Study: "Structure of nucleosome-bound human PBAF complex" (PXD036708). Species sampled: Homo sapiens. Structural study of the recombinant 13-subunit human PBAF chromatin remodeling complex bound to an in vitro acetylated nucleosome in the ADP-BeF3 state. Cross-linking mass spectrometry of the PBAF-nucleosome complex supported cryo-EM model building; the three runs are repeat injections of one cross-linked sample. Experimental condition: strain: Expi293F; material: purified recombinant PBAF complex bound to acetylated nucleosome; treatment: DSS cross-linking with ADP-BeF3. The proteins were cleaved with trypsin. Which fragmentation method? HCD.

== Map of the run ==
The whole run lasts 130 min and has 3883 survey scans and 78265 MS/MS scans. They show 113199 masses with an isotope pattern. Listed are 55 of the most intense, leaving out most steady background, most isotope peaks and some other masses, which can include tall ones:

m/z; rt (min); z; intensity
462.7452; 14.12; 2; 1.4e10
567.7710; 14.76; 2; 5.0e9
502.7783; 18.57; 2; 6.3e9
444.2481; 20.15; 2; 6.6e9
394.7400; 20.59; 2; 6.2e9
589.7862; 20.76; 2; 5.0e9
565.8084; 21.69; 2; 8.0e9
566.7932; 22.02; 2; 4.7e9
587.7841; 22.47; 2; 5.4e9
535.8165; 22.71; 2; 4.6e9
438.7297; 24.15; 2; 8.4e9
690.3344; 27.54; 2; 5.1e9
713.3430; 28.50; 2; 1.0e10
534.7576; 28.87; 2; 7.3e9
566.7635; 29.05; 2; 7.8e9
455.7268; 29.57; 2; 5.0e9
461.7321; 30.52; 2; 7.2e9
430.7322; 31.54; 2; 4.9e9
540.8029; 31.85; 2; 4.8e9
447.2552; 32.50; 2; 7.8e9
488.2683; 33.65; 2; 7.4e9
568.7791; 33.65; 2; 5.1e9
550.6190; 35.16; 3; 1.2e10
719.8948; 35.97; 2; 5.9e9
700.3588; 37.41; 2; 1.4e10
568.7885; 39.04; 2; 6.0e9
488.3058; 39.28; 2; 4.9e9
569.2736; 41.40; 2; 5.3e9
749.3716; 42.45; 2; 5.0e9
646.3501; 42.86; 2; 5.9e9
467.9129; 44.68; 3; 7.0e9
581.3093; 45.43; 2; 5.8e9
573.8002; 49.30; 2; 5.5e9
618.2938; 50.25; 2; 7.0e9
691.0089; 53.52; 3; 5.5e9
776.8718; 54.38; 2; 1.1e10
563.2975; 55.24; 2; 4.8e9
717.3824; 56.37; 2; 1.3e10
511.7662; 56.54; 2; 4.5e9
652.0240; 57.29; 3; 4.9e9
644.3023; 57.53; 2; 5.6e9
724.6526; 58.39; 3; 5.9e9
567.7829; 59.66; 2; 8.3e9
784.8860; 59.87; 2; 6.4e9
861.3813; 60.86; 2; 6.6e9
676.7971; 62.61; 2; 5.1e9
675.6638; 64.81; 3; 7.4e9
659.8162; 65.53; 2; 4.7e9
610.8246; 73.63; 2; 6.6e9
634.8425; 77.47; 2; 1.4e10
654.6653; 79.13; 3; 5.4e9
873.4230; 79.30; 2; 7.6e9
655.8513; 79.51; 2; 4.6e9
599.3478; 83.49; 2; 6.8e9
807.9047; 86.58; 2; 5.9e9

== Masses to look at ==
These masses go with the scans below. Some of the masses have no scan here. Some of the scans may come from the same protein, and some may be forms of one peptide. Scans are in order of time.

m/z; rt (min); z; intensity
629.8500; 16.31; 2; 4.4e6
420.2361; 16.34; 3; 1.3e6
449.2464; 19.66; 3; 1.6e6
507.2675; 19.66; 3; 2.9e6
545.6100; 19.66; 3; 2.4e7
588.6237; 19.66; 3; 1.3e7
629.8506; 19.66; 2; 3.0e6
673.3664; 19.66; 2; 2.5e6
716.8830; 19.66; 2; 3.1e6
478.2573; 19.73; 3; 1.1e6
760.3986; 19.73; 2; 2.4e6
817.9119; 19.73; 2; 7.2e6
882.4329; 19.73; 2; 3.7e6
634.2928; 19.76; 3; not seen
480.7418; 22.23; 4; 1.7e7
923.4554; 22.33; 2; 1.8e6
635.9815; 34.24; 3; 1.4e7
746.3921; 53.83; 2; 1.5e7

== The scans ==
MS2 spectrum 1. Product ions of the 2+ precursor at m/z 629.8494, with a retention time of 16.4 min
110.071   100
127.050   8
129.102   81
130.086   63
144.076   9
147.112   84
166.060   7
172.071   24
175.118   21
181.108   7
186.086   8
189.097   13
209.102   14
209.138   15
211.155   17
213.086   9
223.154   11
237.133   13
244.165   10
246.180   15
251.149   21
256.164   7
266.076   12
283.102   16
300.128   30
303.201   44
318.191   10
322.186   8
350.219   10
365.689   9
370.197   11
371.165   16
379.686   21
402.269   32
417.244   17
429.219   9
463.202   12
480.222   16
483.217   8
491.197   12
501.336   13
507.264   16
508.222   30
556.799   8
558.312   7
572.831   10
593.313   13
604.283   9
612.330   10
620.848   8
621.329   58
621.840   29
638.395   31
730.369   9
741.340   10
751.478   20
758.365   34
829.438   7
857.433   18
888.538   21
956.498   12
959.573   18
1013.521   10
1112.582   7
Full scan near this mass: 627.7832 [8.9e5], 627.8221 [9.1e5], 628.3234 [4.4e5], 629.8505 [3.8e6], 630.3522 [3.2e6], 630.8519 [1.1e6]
Putative peptide: NGQAHIHVVGVK
Confidence: confident, 99%
Lower-ranked matches: none
Marked peaks: 110.071 = imm. H, 129.102 = y1-H2O, 130.086 = y1-NH3, 144.076 = a2, 147.112 = y1, 172.071 = b2, 181.108 = internal AH-CO, 186.086 = internal GQ, 209.102 = internal AH, 209.138 = internal HV-CO, 223.154 = internal HI-CO, 237.133 = internal HV, 246.180 = y2, 251.149 = internal HI, 256.164 = internal VVG, 283.102 = b3-NH3, 300.128 = b3, 303.201 = y3, 322.186 = internal AHI, 350.219 = internal IHV, 371.165 = b4, 379.686 = b7++, 402.269 = y4, 429.219 = b8++, 491.197 = b5-NH3, 501.336 = y5, 507.264 = b10++, 508.222 = b5, 556.799 = b11++, 572.831 = y11++, 604.283 = b6-NH3, 620.848 = precursor-H2O++, 638.395 = y6, 730.369 = a7, 741.340 = b7-NH3, 751.478 = y7, 758.365 = b7, 829.438 = a8, 857.433 = b8, 888.538 = y8, 956.498 = b9, 959.573 = y9, 1013.521 = b10, 1112.582 = b11

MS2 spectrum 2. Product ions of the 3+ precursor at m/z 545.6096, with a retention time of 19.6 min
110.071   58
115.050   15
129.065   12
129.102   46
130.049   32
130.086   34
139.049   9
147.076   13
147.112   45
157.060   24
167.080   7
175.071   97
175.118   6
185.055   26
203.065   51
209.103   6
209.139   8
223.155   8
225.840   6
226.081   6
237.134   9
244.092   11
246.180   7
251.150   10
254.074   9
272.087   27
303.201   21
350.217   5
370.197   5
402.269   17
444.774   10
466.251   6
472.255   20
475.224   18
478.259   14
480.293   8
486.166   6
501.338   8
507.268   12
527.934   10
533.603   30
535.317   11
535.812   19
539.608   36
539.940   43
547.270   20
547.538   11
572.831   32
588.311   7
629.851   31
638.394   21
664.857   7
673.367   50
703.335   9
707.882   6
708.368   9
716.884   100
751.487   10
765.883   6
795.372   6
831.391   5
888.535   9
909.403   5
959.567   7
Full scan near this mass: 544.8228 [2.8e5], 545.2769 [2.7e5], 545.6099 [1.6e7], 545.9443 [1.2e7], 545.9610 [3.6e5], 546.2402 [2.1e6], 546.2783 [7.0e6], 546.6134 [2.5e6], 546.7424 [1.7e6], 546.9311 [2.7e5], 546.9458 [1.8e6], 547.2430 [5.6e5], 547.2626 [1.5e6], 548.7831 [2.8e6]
Against scan 1, this peptide measures about 376.12 Da heavier. The peaks in common include that scan's y2, y3, y4, y5, y6, y8, y9 and y11++.
Putative peptide: DSSSNGQAHIHVVGVK
Confidence: confident, 99%
Lower-ranked matches: none
Marked peaks: 110.071 = imm. H, 129.102 = y1-H2O, 130.086 = y1-NH3, 147.112 = y1, 175.071 = a2, 185.055 = b2-H2O, 203.065 = b2, 209.103 = internal AH, 209.139 = internal HV-CO, 223.155 = internal HI-CO, 237.134 = internal HV, 246.180 = y2, 251.150 = internal HI, 272.087 = b3-H2O, 303.201 = y3, 350.217 = internal IHV, 402.269 = y4, 444.774 = y8++, 478.259 = y14+++, 480.293 = y9++, 501.338 = y5, 507.268 = y15+++, 535.812 = y10-NH3++, 539.608 = precursor-H2O+++, 539.940 = precursor-NH3+++, 572.831 = y11++, 629.851 = y12++, 638.394 = y6, 664.857 = y13-NH3++, 673.367 = y13++, 707.882 = y14-H2O++, 708.368 = y14-NH3++, 716.884 = y14++, 888.535 = y8, 959.567 = y9

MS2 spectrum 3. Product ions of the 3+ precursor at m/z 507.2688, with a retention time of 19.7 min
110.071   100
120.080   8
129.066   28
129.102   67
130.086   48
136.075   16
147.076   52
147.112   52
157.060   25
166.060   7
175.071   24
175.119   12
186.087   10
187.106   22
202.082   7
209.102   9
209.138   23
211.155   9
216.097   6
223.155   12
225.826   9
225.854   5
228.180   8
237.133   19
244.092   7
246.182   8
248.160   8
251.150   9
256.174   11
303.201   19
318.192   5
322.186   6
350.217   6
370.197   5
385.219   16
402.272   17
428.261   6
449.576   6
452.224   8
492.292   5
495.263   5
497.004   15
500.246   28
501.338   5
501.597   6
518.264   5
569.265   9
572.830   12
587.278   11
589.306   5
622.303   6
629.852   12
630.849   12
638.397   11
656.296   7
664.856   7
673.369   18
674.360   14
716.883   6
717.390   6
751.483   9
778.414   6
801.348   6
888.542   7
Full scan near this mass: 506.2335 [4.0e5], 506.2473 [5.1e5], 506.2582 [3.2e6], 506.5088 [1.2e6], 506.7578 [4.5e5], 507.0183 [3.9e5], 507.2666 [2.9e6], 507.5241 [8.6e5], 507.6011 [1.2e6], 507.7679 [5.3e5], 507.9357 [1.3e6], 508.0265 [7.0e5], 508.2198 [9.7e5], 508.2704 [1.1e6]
Against scan 2, the neutral mass is about 115.02 Da lighter. The two peak together, so the shorter may have broken off the longer in the ion source. Shared peaks include that scan's y4, y5, y6, y8, y11++, y12++, y13++ and y14++.
Putative peptide: SSSNGQAHIHVVGVK
Confidence: confident, 99%
Lower-ranked matches: none
Marked peaks: 110.071 = imm. H, 129.102 = y1-H2O, 130.086 = y1-NH3, 147.076 = a2, 147.112 = y1, 157.060 = b2-H2O, 175.071 = b2, 186.087 = internal GQ, 202.082 = internal SN, 209.102 = internal AH, 209.138 = internal HV-CO, 223.155 = internal HI-CO, 237.133 = internal HV, 244.092 = b3-H2O, 246.182 = y2, 251.150 = internal HI, 303.201 = y3, 322.186 = internal AHI, 350.217 = internal IHV, 402.272 = y4, 501.338 = y5, 501.597 = precursor-NH3+++, 572.830 = y11++, 629.852 = y12++, 638.397 = y6, 664.856 = y13-NH3++, 673.369 = y13++, 716.883 = y14++, 717.390 = y14++ isotope, 751.483 = y7, 888.542 = y8

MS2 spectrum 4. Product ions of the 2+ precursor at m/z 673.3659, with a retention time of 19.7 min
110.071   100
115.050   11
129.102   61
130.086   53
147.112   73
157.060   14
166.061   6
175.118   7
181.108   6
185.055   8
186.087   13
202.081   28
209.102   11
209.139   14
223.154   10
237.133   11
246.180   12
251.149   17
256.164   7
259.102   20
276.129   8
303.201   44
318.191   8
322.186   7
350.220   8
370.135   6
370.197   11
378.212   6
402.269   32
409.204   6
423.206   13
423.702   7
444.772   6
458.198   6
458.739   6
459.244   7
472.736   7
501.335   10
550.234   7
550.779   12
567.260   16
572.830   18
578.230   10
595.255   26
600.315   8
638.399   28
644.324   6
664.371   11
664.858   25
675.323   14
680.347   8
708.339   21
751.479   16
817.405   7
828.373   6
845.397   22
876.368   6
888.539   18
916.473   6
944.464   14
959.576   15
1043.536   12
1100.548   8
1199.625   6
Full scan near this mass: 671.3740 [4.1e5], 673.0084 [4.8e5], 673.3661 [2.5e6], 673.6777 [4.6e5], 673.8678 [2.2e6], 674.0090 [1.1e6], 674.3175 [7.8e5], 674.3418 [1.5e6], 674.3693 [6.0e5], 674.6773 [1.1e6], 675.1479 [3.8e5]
Against scan 1, this peptide measures about 87.03 Da heavier. The peaks in common include that scan's y3, y4, y5, y6, y7, y8, y9 and y11++. Moved by the same mass, divided by the ion's charge: that scan's b2 to 259.102 (b3 here), b4 to 458.198 (b5 here), b5 to 595.255 (b6 here), b7 to 845.397 (b8 here), b7++ to 423.206 (b8++ here).
Putative peptide: SNGQAHIHVVGVK
Confidence: confident, 99%
Lower-ranked matches: none
Marked peaks: 110.071 = imm. H, 129.102 = y1-H2O, 130.086 = y1-NH3, 147.112 = y1, 181.108 = internal AH-CO, 185.055 = b2-NH3, 186.087 = internal GQ, 202.081 = b2, 209.102 = internal AH, 209.139 = internal HV-CO, 223.154 = internal HI-CO, 237.133 = internal HV, 246.180 = y2, 251.149 = internal HI, 256.164 = internal VVG, 259.102 = b3, 303.201 = y3, 322.186 = internal AHI, 370.135 = b4-NH3, 402.269 = y4, 423.206 = b8++, 444.772 = y8++, 458.198 = b5, 459.244 = internal AHIH, 472.736 = b9++, 501.335 = y5, 550.779 = b11++, 567.260 = a6, 572.830 = y11++, 578.230 = b6-NH3, 595.255 = b6, 600.315 = b12++, 638.399 = y6, 664.858 = precursor-NH3++, 680.347 = a7, 708.339 = b7, 751.479 = y7, 817.405 = a8, 828.373 = b8-NH3, 845.397 = b8, 888.539 = y8, 916.473 = a9, 944.464 = b9, 959.576 = y9, 1043.536 = b10, 1100.548 = b11, 1199.625 = b12

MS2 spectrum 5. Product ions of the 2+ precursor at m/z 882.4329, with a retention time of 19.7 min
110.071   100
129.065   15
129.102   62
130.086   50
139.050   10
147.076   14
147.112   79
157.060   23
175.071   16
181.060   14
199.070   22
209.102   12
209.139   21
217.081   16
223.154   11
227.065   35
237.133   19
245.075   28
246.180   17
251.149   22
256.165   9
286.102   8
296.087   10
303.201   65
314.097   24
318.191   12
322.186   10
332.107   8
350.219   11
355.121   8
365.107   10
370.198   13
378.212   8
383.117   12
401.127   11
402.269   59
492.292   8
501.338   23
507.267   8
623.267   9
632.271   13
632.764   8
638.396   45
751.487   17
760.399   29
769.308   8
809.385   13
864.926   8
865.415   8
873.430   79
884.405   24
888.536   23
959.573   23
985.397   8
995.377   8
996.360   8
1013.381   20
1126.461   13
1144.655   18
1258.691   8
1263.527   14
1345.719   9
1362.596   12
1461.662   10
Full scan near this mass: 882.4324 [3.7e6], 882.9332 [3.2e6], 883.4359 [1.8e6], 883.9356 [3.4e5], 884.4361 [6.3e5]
Relative to scan 2, this peptide measures about 129.04 Da heavier. The peaks in common include scan 2's y1, y2, y3, y4, y5, y6, y8 and y9. Moved by the same mass: scan 2's b2 to 332.107 (b3 here).
Putative peptide: EDSSSNGQAHIHVVGVK
Confidence: confident, 99%
Lower-ranked matches: none
Marked peaks: 110.071 = imm. H, 129.102 = y1-H2O, 130.086 = y1-NH3, 147.076 = internal SS-CO, 147.112 = y1, 157.060 = internal SS-H2O, 175.071 = internal SS, 209.102 = internal AH, 209.139 = internal HV-CO, 217.081 = a2, 223.154 = internal HI-CO, 227.065 = b2-H2O, 237.133 = internal HV, 245.075 = b2, 246.180 = y2, 251.149 = internal HI, 256.165 = internal VVG, 303.201 = y3, 314.097 = b3-H2O, 322.186 = internal AHI, 332.107 = b3, 350.219 = internal IHV, 401.127 = b4-H2O, 402.269 = y4, 501.338 = y5, 623.267 = b12-H2O++, 632.271 = b12++, 638.396 = y6, 751.487 = y7, 760.399 = y15++, 809.385 = b16++, 873.430 = precursor-H2O++, 888.536 = y8, 959.573 = y9, 985.397 = a10, 995.377 = b10-H2O, 996.360 = b10-NH3, 1013.381 = b10, 1126.461 = b11, 1144.655 = y11, 1258.691 = y12, 1263.527 = b12, 1345.719 = y13, 1362.596 = b13, 1461.662 = b14

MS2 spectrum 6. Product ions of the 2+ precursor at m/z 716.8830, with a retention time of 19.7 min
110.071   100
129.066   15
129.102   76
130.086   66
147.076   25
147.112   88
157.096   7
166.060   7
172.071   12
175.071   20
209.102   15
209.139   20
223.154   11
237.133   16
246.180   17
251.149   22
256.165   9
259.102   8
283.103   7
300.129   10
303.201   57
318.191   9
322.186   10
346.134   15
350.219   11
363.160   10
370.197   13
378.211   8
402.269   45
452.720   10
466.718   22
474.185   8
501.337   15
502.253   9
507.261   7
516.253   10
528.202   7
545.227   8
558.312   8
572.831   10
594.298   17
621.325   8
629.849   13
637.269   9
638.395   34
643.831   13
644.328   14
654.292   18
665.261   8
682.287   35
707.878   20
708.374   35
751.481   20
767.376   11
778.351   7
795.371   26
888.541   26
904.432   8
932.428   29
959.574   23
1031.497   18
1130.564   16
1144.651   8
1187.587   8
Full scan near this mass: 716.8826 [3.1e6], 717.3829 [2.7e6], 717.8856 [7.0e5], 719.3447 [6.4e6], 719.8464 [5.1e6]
Compared with scan 3, this peptide measures about 87.03 Da lighter. The two peak together, so the shorter may have broken off the longer in the ion source. Shared peaks include scan 3's y3, y4, y5, y6, y7, y8, y11++ and y12++.
Putative peptide: SSNGQAHIHVVGVK
Confidence: confident, 99%
Lower-ranked matches: none
Marked peaks: 110.071 = imm. H, 129.102 = y1-H2O, 130.086 = y1-NH3, 147.076 = a2, 147.112 = y1, 157.096 = internal VG, 172.071 = internal NG, 175.071 = b2, 209.102 = internal AH, 209.139 = internal HV-CO, 223.154 = internal HI-CO, 237.133 = internal HV, 246.180 = y2, 251.149 = internal HI, 256.165 = internal VVG, 259.102 = internal SNG, 300.129 = internal NGQ, 303.201 = y3, 322.186 = internal AHI, 346.134 = b4, 350.219 = internal IHV, 402.269 = y4, 466.718 = b9++, 501.337 = y5, 516.253 = b10++, 528.202 = b6-NH3, 545.227 = b6, 572.831 = y11++, 594.298 = b12++, 629.849 = y12++, 638.395 = y6, 643.831 = b13++, 644.328 = b13++ isotope, 654.292 = a7, 665.261 = b7-NH3, 682.287 = b7, 707.878 = precursor-H2O++, 708.374 = precursor-NH3++, 751.481 = y7, 767.376 = a8, 778.351 = b8-NH3, 795.371 = b8, 888.541 = y8, 904.432 = a9, 932.428 = b9, 959.574 = y9, 1031.497 = b10, 1130.564 = b11, 1144.651 = y11, 1187.587 = b12

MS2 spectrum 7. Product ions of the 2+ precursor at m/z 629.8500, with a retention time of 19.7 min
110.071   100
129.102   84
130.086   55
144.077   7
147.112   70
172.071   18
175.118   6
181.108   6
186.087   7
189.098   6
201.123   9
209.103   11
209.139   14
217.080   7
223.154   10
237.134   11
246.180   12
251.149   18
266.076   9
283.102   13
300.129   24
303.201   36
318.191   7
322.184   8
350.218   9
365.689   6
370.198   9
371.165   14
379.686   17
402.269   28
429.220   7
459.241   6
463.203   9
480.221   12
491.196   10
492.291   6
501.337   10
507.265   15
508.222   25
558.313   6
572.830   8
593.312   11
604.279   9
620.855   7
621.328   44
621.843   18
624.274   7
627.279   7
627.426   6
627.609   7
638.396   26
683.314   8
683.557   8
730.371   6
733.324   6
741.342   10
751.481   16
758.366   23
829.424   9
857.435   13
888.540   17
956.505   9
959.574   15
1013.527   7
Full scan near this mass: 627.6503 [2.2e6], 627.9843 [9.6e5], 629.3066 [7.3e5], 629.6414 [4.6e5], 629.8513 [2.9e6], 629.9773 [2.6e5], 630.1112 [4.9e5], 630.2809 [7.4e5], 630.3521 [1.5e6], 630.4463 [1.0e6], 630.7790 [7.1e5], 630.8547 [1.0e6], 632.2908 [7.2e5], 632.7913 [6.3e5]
The same precursor as scan 1, but 3 min later. Shared peaks include that scan's y3, y4, y5, y6, y7, y8, y9 and y11++.
Putative peptide: NGQAHIHVVGVK
Confidence: confident, 99%
Lower-ranked matches: none
Marked peaks: 110.071 = imm. H, 129.102 = y1-H2O, 130.086 = y1-NH3, 144.077 = a2, 147.112 = y1, 172.071 = b2, 181.108 = internal AH-CO, 186.087 = internal GQ, 209.103 = internal AH, 209.139 = internal HV-CO, 223.154 = internal HI-CO, 237.134 = internal HV, 246.180 = y2, 251.149 = internal HI, 283.102 = b3-NH3, 300.129 = b3, 303.201 = y3, 322.184 = internal AHI, 350.218 = internal IHV, 371.165 = b4, 379.686 = b7++, 402.269 = y4, 429.220 = b8++, 459.241 = internal AHIH, 491.196 = b5-NH3, 501.337 = y5, 507.265 = b10++, 508.222 = b5, 572.830 = y11++, 604.279 = b6-NH3, 638.396 = y6, 730.371 = a7, 741.342 = b7-NH3, 751.481 = y7, 758.366 = b7, 857.435 = b8, 888.540 = y8, 956.505 = b9, 959.574 = y9, 1013.527 = b10

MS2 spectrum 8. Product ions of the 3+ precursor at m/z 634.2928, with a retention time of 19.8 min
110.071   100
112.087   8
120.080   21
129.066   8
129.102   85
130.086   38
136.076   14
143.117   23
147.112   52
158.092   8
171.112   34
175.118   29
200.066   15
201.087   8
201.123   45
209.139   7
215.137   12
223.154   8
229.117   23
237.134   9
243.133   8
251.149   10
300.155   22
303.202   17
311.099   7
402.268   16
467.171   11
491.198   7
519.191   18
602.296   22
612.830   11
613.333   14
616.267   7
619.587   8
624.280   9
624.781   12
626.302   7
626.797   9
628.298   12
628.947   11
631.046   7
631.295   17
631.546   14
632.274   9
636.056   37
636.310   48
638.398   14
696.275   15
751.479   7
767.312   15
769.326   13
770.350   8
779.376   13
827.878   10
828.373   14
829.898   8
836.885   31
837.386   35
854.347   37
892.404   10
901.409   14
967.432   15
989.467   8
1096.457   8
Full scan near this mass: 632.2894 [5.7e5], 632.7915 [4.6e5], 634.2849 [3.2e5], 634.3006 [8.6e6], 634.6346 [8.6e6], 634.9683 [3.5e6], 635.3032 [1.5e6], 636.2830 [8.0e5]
Putative peptide: VEDSSSNGQAHIHVVGVK plus a calcium ion in place of two protons (+37.947 Da), site not determined
Confidence: possible, 40%
Lower-ranked matches: other, possible, 60%
Marked peaks: 110.071 = imm. H, 129.102 = y1-H2O, 130.086 = y1-NH3, 147.112 = y1, 201.123 = a2, 229.117 = b2, 303.202 = y3, 402.268 = y4, 628.298 = precursor-H2O+++, 638.398 = y6, 751.479 = y7, 827.878 = y16-H2O++, 828.373 = y16-H2O++ isotope, 836.885 = y16++, 837.386 = y16++ isotope, 892.404 = y17-H2O++, 901.409 = y17++

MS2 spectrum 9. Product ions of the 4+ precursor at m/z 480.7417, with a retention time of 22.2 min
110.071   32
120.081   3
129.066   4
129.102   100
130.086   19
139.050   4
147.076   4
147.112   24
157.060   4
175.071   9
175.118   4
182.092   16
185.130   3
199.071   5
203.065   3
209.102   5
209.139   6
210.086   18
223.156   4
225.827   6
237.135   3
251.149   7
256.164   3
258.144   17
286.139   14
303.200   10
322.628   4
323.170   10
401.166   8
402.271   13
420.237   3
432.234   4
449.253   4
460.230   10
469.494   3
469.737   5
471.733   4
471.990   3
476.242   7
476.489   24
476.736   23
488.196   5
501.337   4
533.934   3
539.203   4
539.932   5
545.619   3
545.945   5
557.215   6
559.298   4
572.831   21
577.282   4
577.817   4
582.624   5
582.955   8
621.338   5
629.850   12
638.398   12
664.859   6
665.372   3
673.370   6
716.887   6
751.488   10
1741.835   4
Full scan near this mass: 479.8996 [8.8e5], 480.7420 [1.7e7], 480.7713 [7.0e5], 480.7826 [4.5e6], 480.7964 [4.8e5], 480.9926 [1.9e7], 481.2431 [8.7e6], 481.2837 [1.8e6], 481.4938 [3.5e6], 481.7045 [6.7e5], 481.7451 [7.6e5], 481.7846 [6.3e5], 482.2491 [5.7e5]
Compared with scan 5, the neutral mass is about 156.09 Da heavier. Shared peaks include that scan's y1, y3, y4, y5, y6 and y7. Moved by the same mass: that scan's b2 to 401.166 (b3 here), b3 to 488.196 (b4 here).
Putative peptide: (+57.02)-VEDSSSNGQAHIHVVGVK
Confidence: possible, 60%
Lower-ranked matches: VE(+57.02)DSSSNGQAHIHVVGVK, unlikely, 10%; other, unlikely, 30%
Marked peaks for the first candidate: 110.071 = imm. H, 129.102 = a1, 130.086 = y1-NH3, 147.076 = internal SS-CO, 147.112 = y1, 157.060 = internal SS-H2O, 175.071 = internal SS, 203.065 = internal DS, 209.102 = internal AH, 209.139 = internal HV-CO, 223.156 = internal HI-CO, 237.135 = internal HV, 251.149 = internal HI, 256.164 = internal VVG, 258.144 = a2, 286.139 = b2, 303.200 = y3, 401.166 = b3, 402.271 = y4, 420.237 = y12+++, 449.253 = y13+++, 476.242 = precursor-H2O++++, 476.489 = precursor-NH3++++, 476.736 = precursor-NH3++++ isotope, 488.196 = b4, 501.337 = y5, 539.932 = b15+++, 545.619 = y16+++, 557.215 = b5-H2O, 572.831 = y11++, 621.338 = y12-NH3++, 629.850 = y12++, 638.398 = y6, 664.859 = y13-NH3++, 673.370 = y13++, 716.887 = y14++, 751.488 = y7

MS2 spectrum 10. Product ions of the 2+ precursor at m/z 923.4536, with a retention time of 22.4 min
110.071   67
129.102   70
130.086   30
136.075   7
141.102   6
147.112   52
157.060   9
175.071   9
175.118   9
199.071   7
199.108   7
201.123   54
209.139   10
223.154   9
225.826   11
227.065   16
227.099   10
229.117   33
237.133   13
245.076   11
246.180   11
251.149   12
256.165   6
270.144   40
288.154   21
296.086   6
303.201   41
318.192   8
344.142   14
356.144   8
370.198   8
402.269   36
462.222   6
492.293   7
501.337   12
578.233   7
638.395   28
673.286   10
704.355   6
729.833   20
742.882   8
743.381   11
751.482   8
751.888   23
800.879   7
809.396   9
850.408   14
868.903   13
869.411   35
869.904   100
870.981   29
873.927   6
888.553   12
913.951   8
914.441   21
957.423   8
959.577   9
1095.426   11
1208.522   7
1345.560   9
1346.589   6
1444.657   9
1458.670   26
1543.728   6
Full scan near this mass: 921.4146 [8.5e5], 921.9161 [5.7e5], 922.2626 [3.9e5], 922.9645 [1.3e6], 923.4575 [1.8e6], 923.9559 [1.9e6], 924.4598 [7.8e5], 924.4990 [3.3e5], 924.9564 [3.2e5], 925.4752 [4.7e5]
Against scan 5, the neutral mass is about 82.04 Da heavier. Recurring here: that scan's y2, y3, y4, y5, y6, y7, y8 and y9. Moved by the same mass, divided by the ion's charge: scan 5's b10 to 1095.426 (b11 here), b11 to 1208.522 (b12 here), b12 to 1345.560 (b13 here), b12++ to 673.286 (b13++ here), b13 to 1444.657 (b14 here).
Putative peptide: VEDSSSN(-17.03)GQAHIHVVGVK
Confidence: possible, 55%
Lower-ranked matches: VEDSSSNGQ(-17.03)AHIHVVGVK, unlikely, 15%; other, unlikely, 30%
Marked peaks for the first candidate: 110.071 = imm. H, 129.102 = y1-H2O, 130.086 = y1-NH3, 147.112 = y1, 157.060 = internal SS-H2O, 175.071 = internal SS, 201.123 = a2, 209.139 = internal HV-CO, 223.154 = internal HI-CO, 227.065 = internal ED-H2O, 229.117 = b2, 237.133 = internal HV, 245.076 = internal ED, 246.180 = y2, 251.149 = internal HI, 256.165 = internal VVG, 303.201 = y3, 344.142 = b3, 402.269 = y4, 501.337 = y5, 638.395 = y6, 673.286 = b13++, 742.882 = y15-H2O++, 743.381 = y15-NH3++, 751.482 = y7, 751.888 = y15++, 800.879 = b16++, 809.396 = y16++, 850.408 = b17++, 873.927 = y17++, 888.553 = y8, 914.441 = precursor-H2O++, 959.577 = y9, 1095.426 = b11, 1208.522 = b12, 1345.560 = b13, 1444.657 = b14, 1543.728 = b15

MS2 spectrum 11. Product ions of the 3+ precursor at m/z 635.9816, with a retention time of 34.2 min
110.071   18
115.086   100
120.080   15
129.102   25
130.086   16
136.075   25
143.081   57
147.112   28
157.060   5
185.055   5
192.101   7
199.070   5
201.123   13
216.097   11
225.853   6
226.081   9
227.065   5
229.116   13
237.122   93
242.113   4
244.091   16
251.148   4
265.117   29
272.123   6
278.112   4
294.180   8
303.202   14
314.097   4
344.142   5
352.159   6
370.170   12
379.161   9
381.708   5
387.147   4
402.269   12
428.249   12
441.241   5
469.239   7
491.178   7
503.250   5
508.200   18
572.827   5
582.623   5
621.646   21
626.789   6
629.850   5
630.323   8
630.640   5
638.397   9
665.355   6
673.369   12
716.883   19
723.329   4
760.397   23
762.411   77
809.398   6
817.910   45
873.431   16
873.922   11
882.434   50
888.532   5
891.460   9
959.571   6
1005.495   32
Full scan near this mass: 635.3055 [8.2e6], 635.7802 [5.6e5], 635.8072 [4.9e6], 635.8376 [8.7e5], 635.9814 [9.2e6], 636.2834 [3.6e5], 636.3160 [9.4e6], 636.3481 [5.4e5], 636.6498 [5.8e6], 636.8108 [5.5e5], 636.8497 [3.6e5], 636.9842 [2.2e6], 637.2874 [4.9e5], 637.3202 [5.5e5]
Compared with scan 5, this peptide measures about 142.07 Da heavier. Shared peaks include scan 5's y1, y3, y4, y6, y8, y9 and y15++. Shifted by that mass: scan 5's b2 to 387.147 (b3 here).
Putative peptide: (+43.01)-VEDSSSNGQAHIHVVGVK
Confidence: likely, 80%
Lower-ranked matches: other, unlikely, 20%
Marked peaks: 110.071 = imm. H, 115.086 = a1, 129.102 = y1-H2O, 130.086 = y1-NH3, 143.081 = b1, 147.112 = y1, 251.148 = internal HI, 272.123 = b2, 303.202 = y3, 387.147 = b3, 402.269 = y4, 572.827 = y11++, 629.850 = y12++, 638.397 = y6, 673.369 = y13++, 716.883 = y14++, 760.397 = y15++, 809.398 = y16-NH3++, 817.910 = y16++, 873.431 = y17-H2O++, 873.922 = y17-NH3++, 882.434 = y17++, 888.532 = y8, 959.571 = y9

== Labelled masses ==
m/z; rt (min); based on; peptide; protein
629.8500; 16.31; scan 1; NGQAHIHVVGVK; ARID2
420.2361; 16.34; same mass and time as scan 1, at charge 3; NGQAHIHVVGVK; ARID2
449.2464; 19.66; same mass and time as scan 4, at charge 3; SNGQAHIHVVGVK; ARID2
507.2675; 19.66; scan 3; SSSNGQAHIHVVGVK; ARID2
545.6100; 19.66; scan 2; DSSSNGQAHIHVVGVK; ARID2
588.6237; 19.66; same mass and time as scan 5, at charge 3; EDSSSNGQAHIHVVGVK; ARID2
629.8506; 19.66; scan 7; NGQAHIHVVGVK; ARID2
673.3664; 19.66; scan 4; SNGQAHIHVVGVK; ARID2
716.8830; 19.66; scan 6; SSNGQAHIHVVGVK; ARID2
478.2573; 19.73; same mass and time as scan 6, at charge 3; SSNGQAHIHVVGVK; ARID2
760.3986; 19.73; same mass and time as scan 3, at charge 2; SSSNGQAHIHVVGVK; ARID2
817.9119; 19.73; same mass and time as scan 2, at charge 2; DSSSNGQAHIHVVGVK; ARID2
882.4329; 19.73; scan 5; EDSSSNGQAHIHVVGVK; ARID2
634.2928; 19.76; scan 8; VEDSSSNGQAHIHVVGVK, carrying a calcium ion in place of two protons (+37.947 Da) at an undetermined site (only a guess); ARID2, if the peptide is right
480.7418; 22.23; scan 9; (+57.02)-VEDSSSNGQAHIHVVGVK (uncertain); ARID2, if the peptide is right
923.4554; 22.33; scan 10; VEDSSSN(-17.03)GQAHIHVVGVK (uncertain); ARID2, if the peptide is right
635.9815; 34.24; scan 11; (+43.01)-VEDSSSNGQAHIHVVGVK (uncertain); ARID2, if the peptide is right
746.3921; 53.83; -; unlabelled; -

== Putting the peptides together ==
- Scans 1, 2, 3, 4, 5, 6 and 7: 6 peptides of AT-rich interactive domain-containing protein 2 (ARID2, Q68CP9). These scans cover residues 584-600 of its 1835 residues. Scans 8, 9, 10 and 11 may belong here too.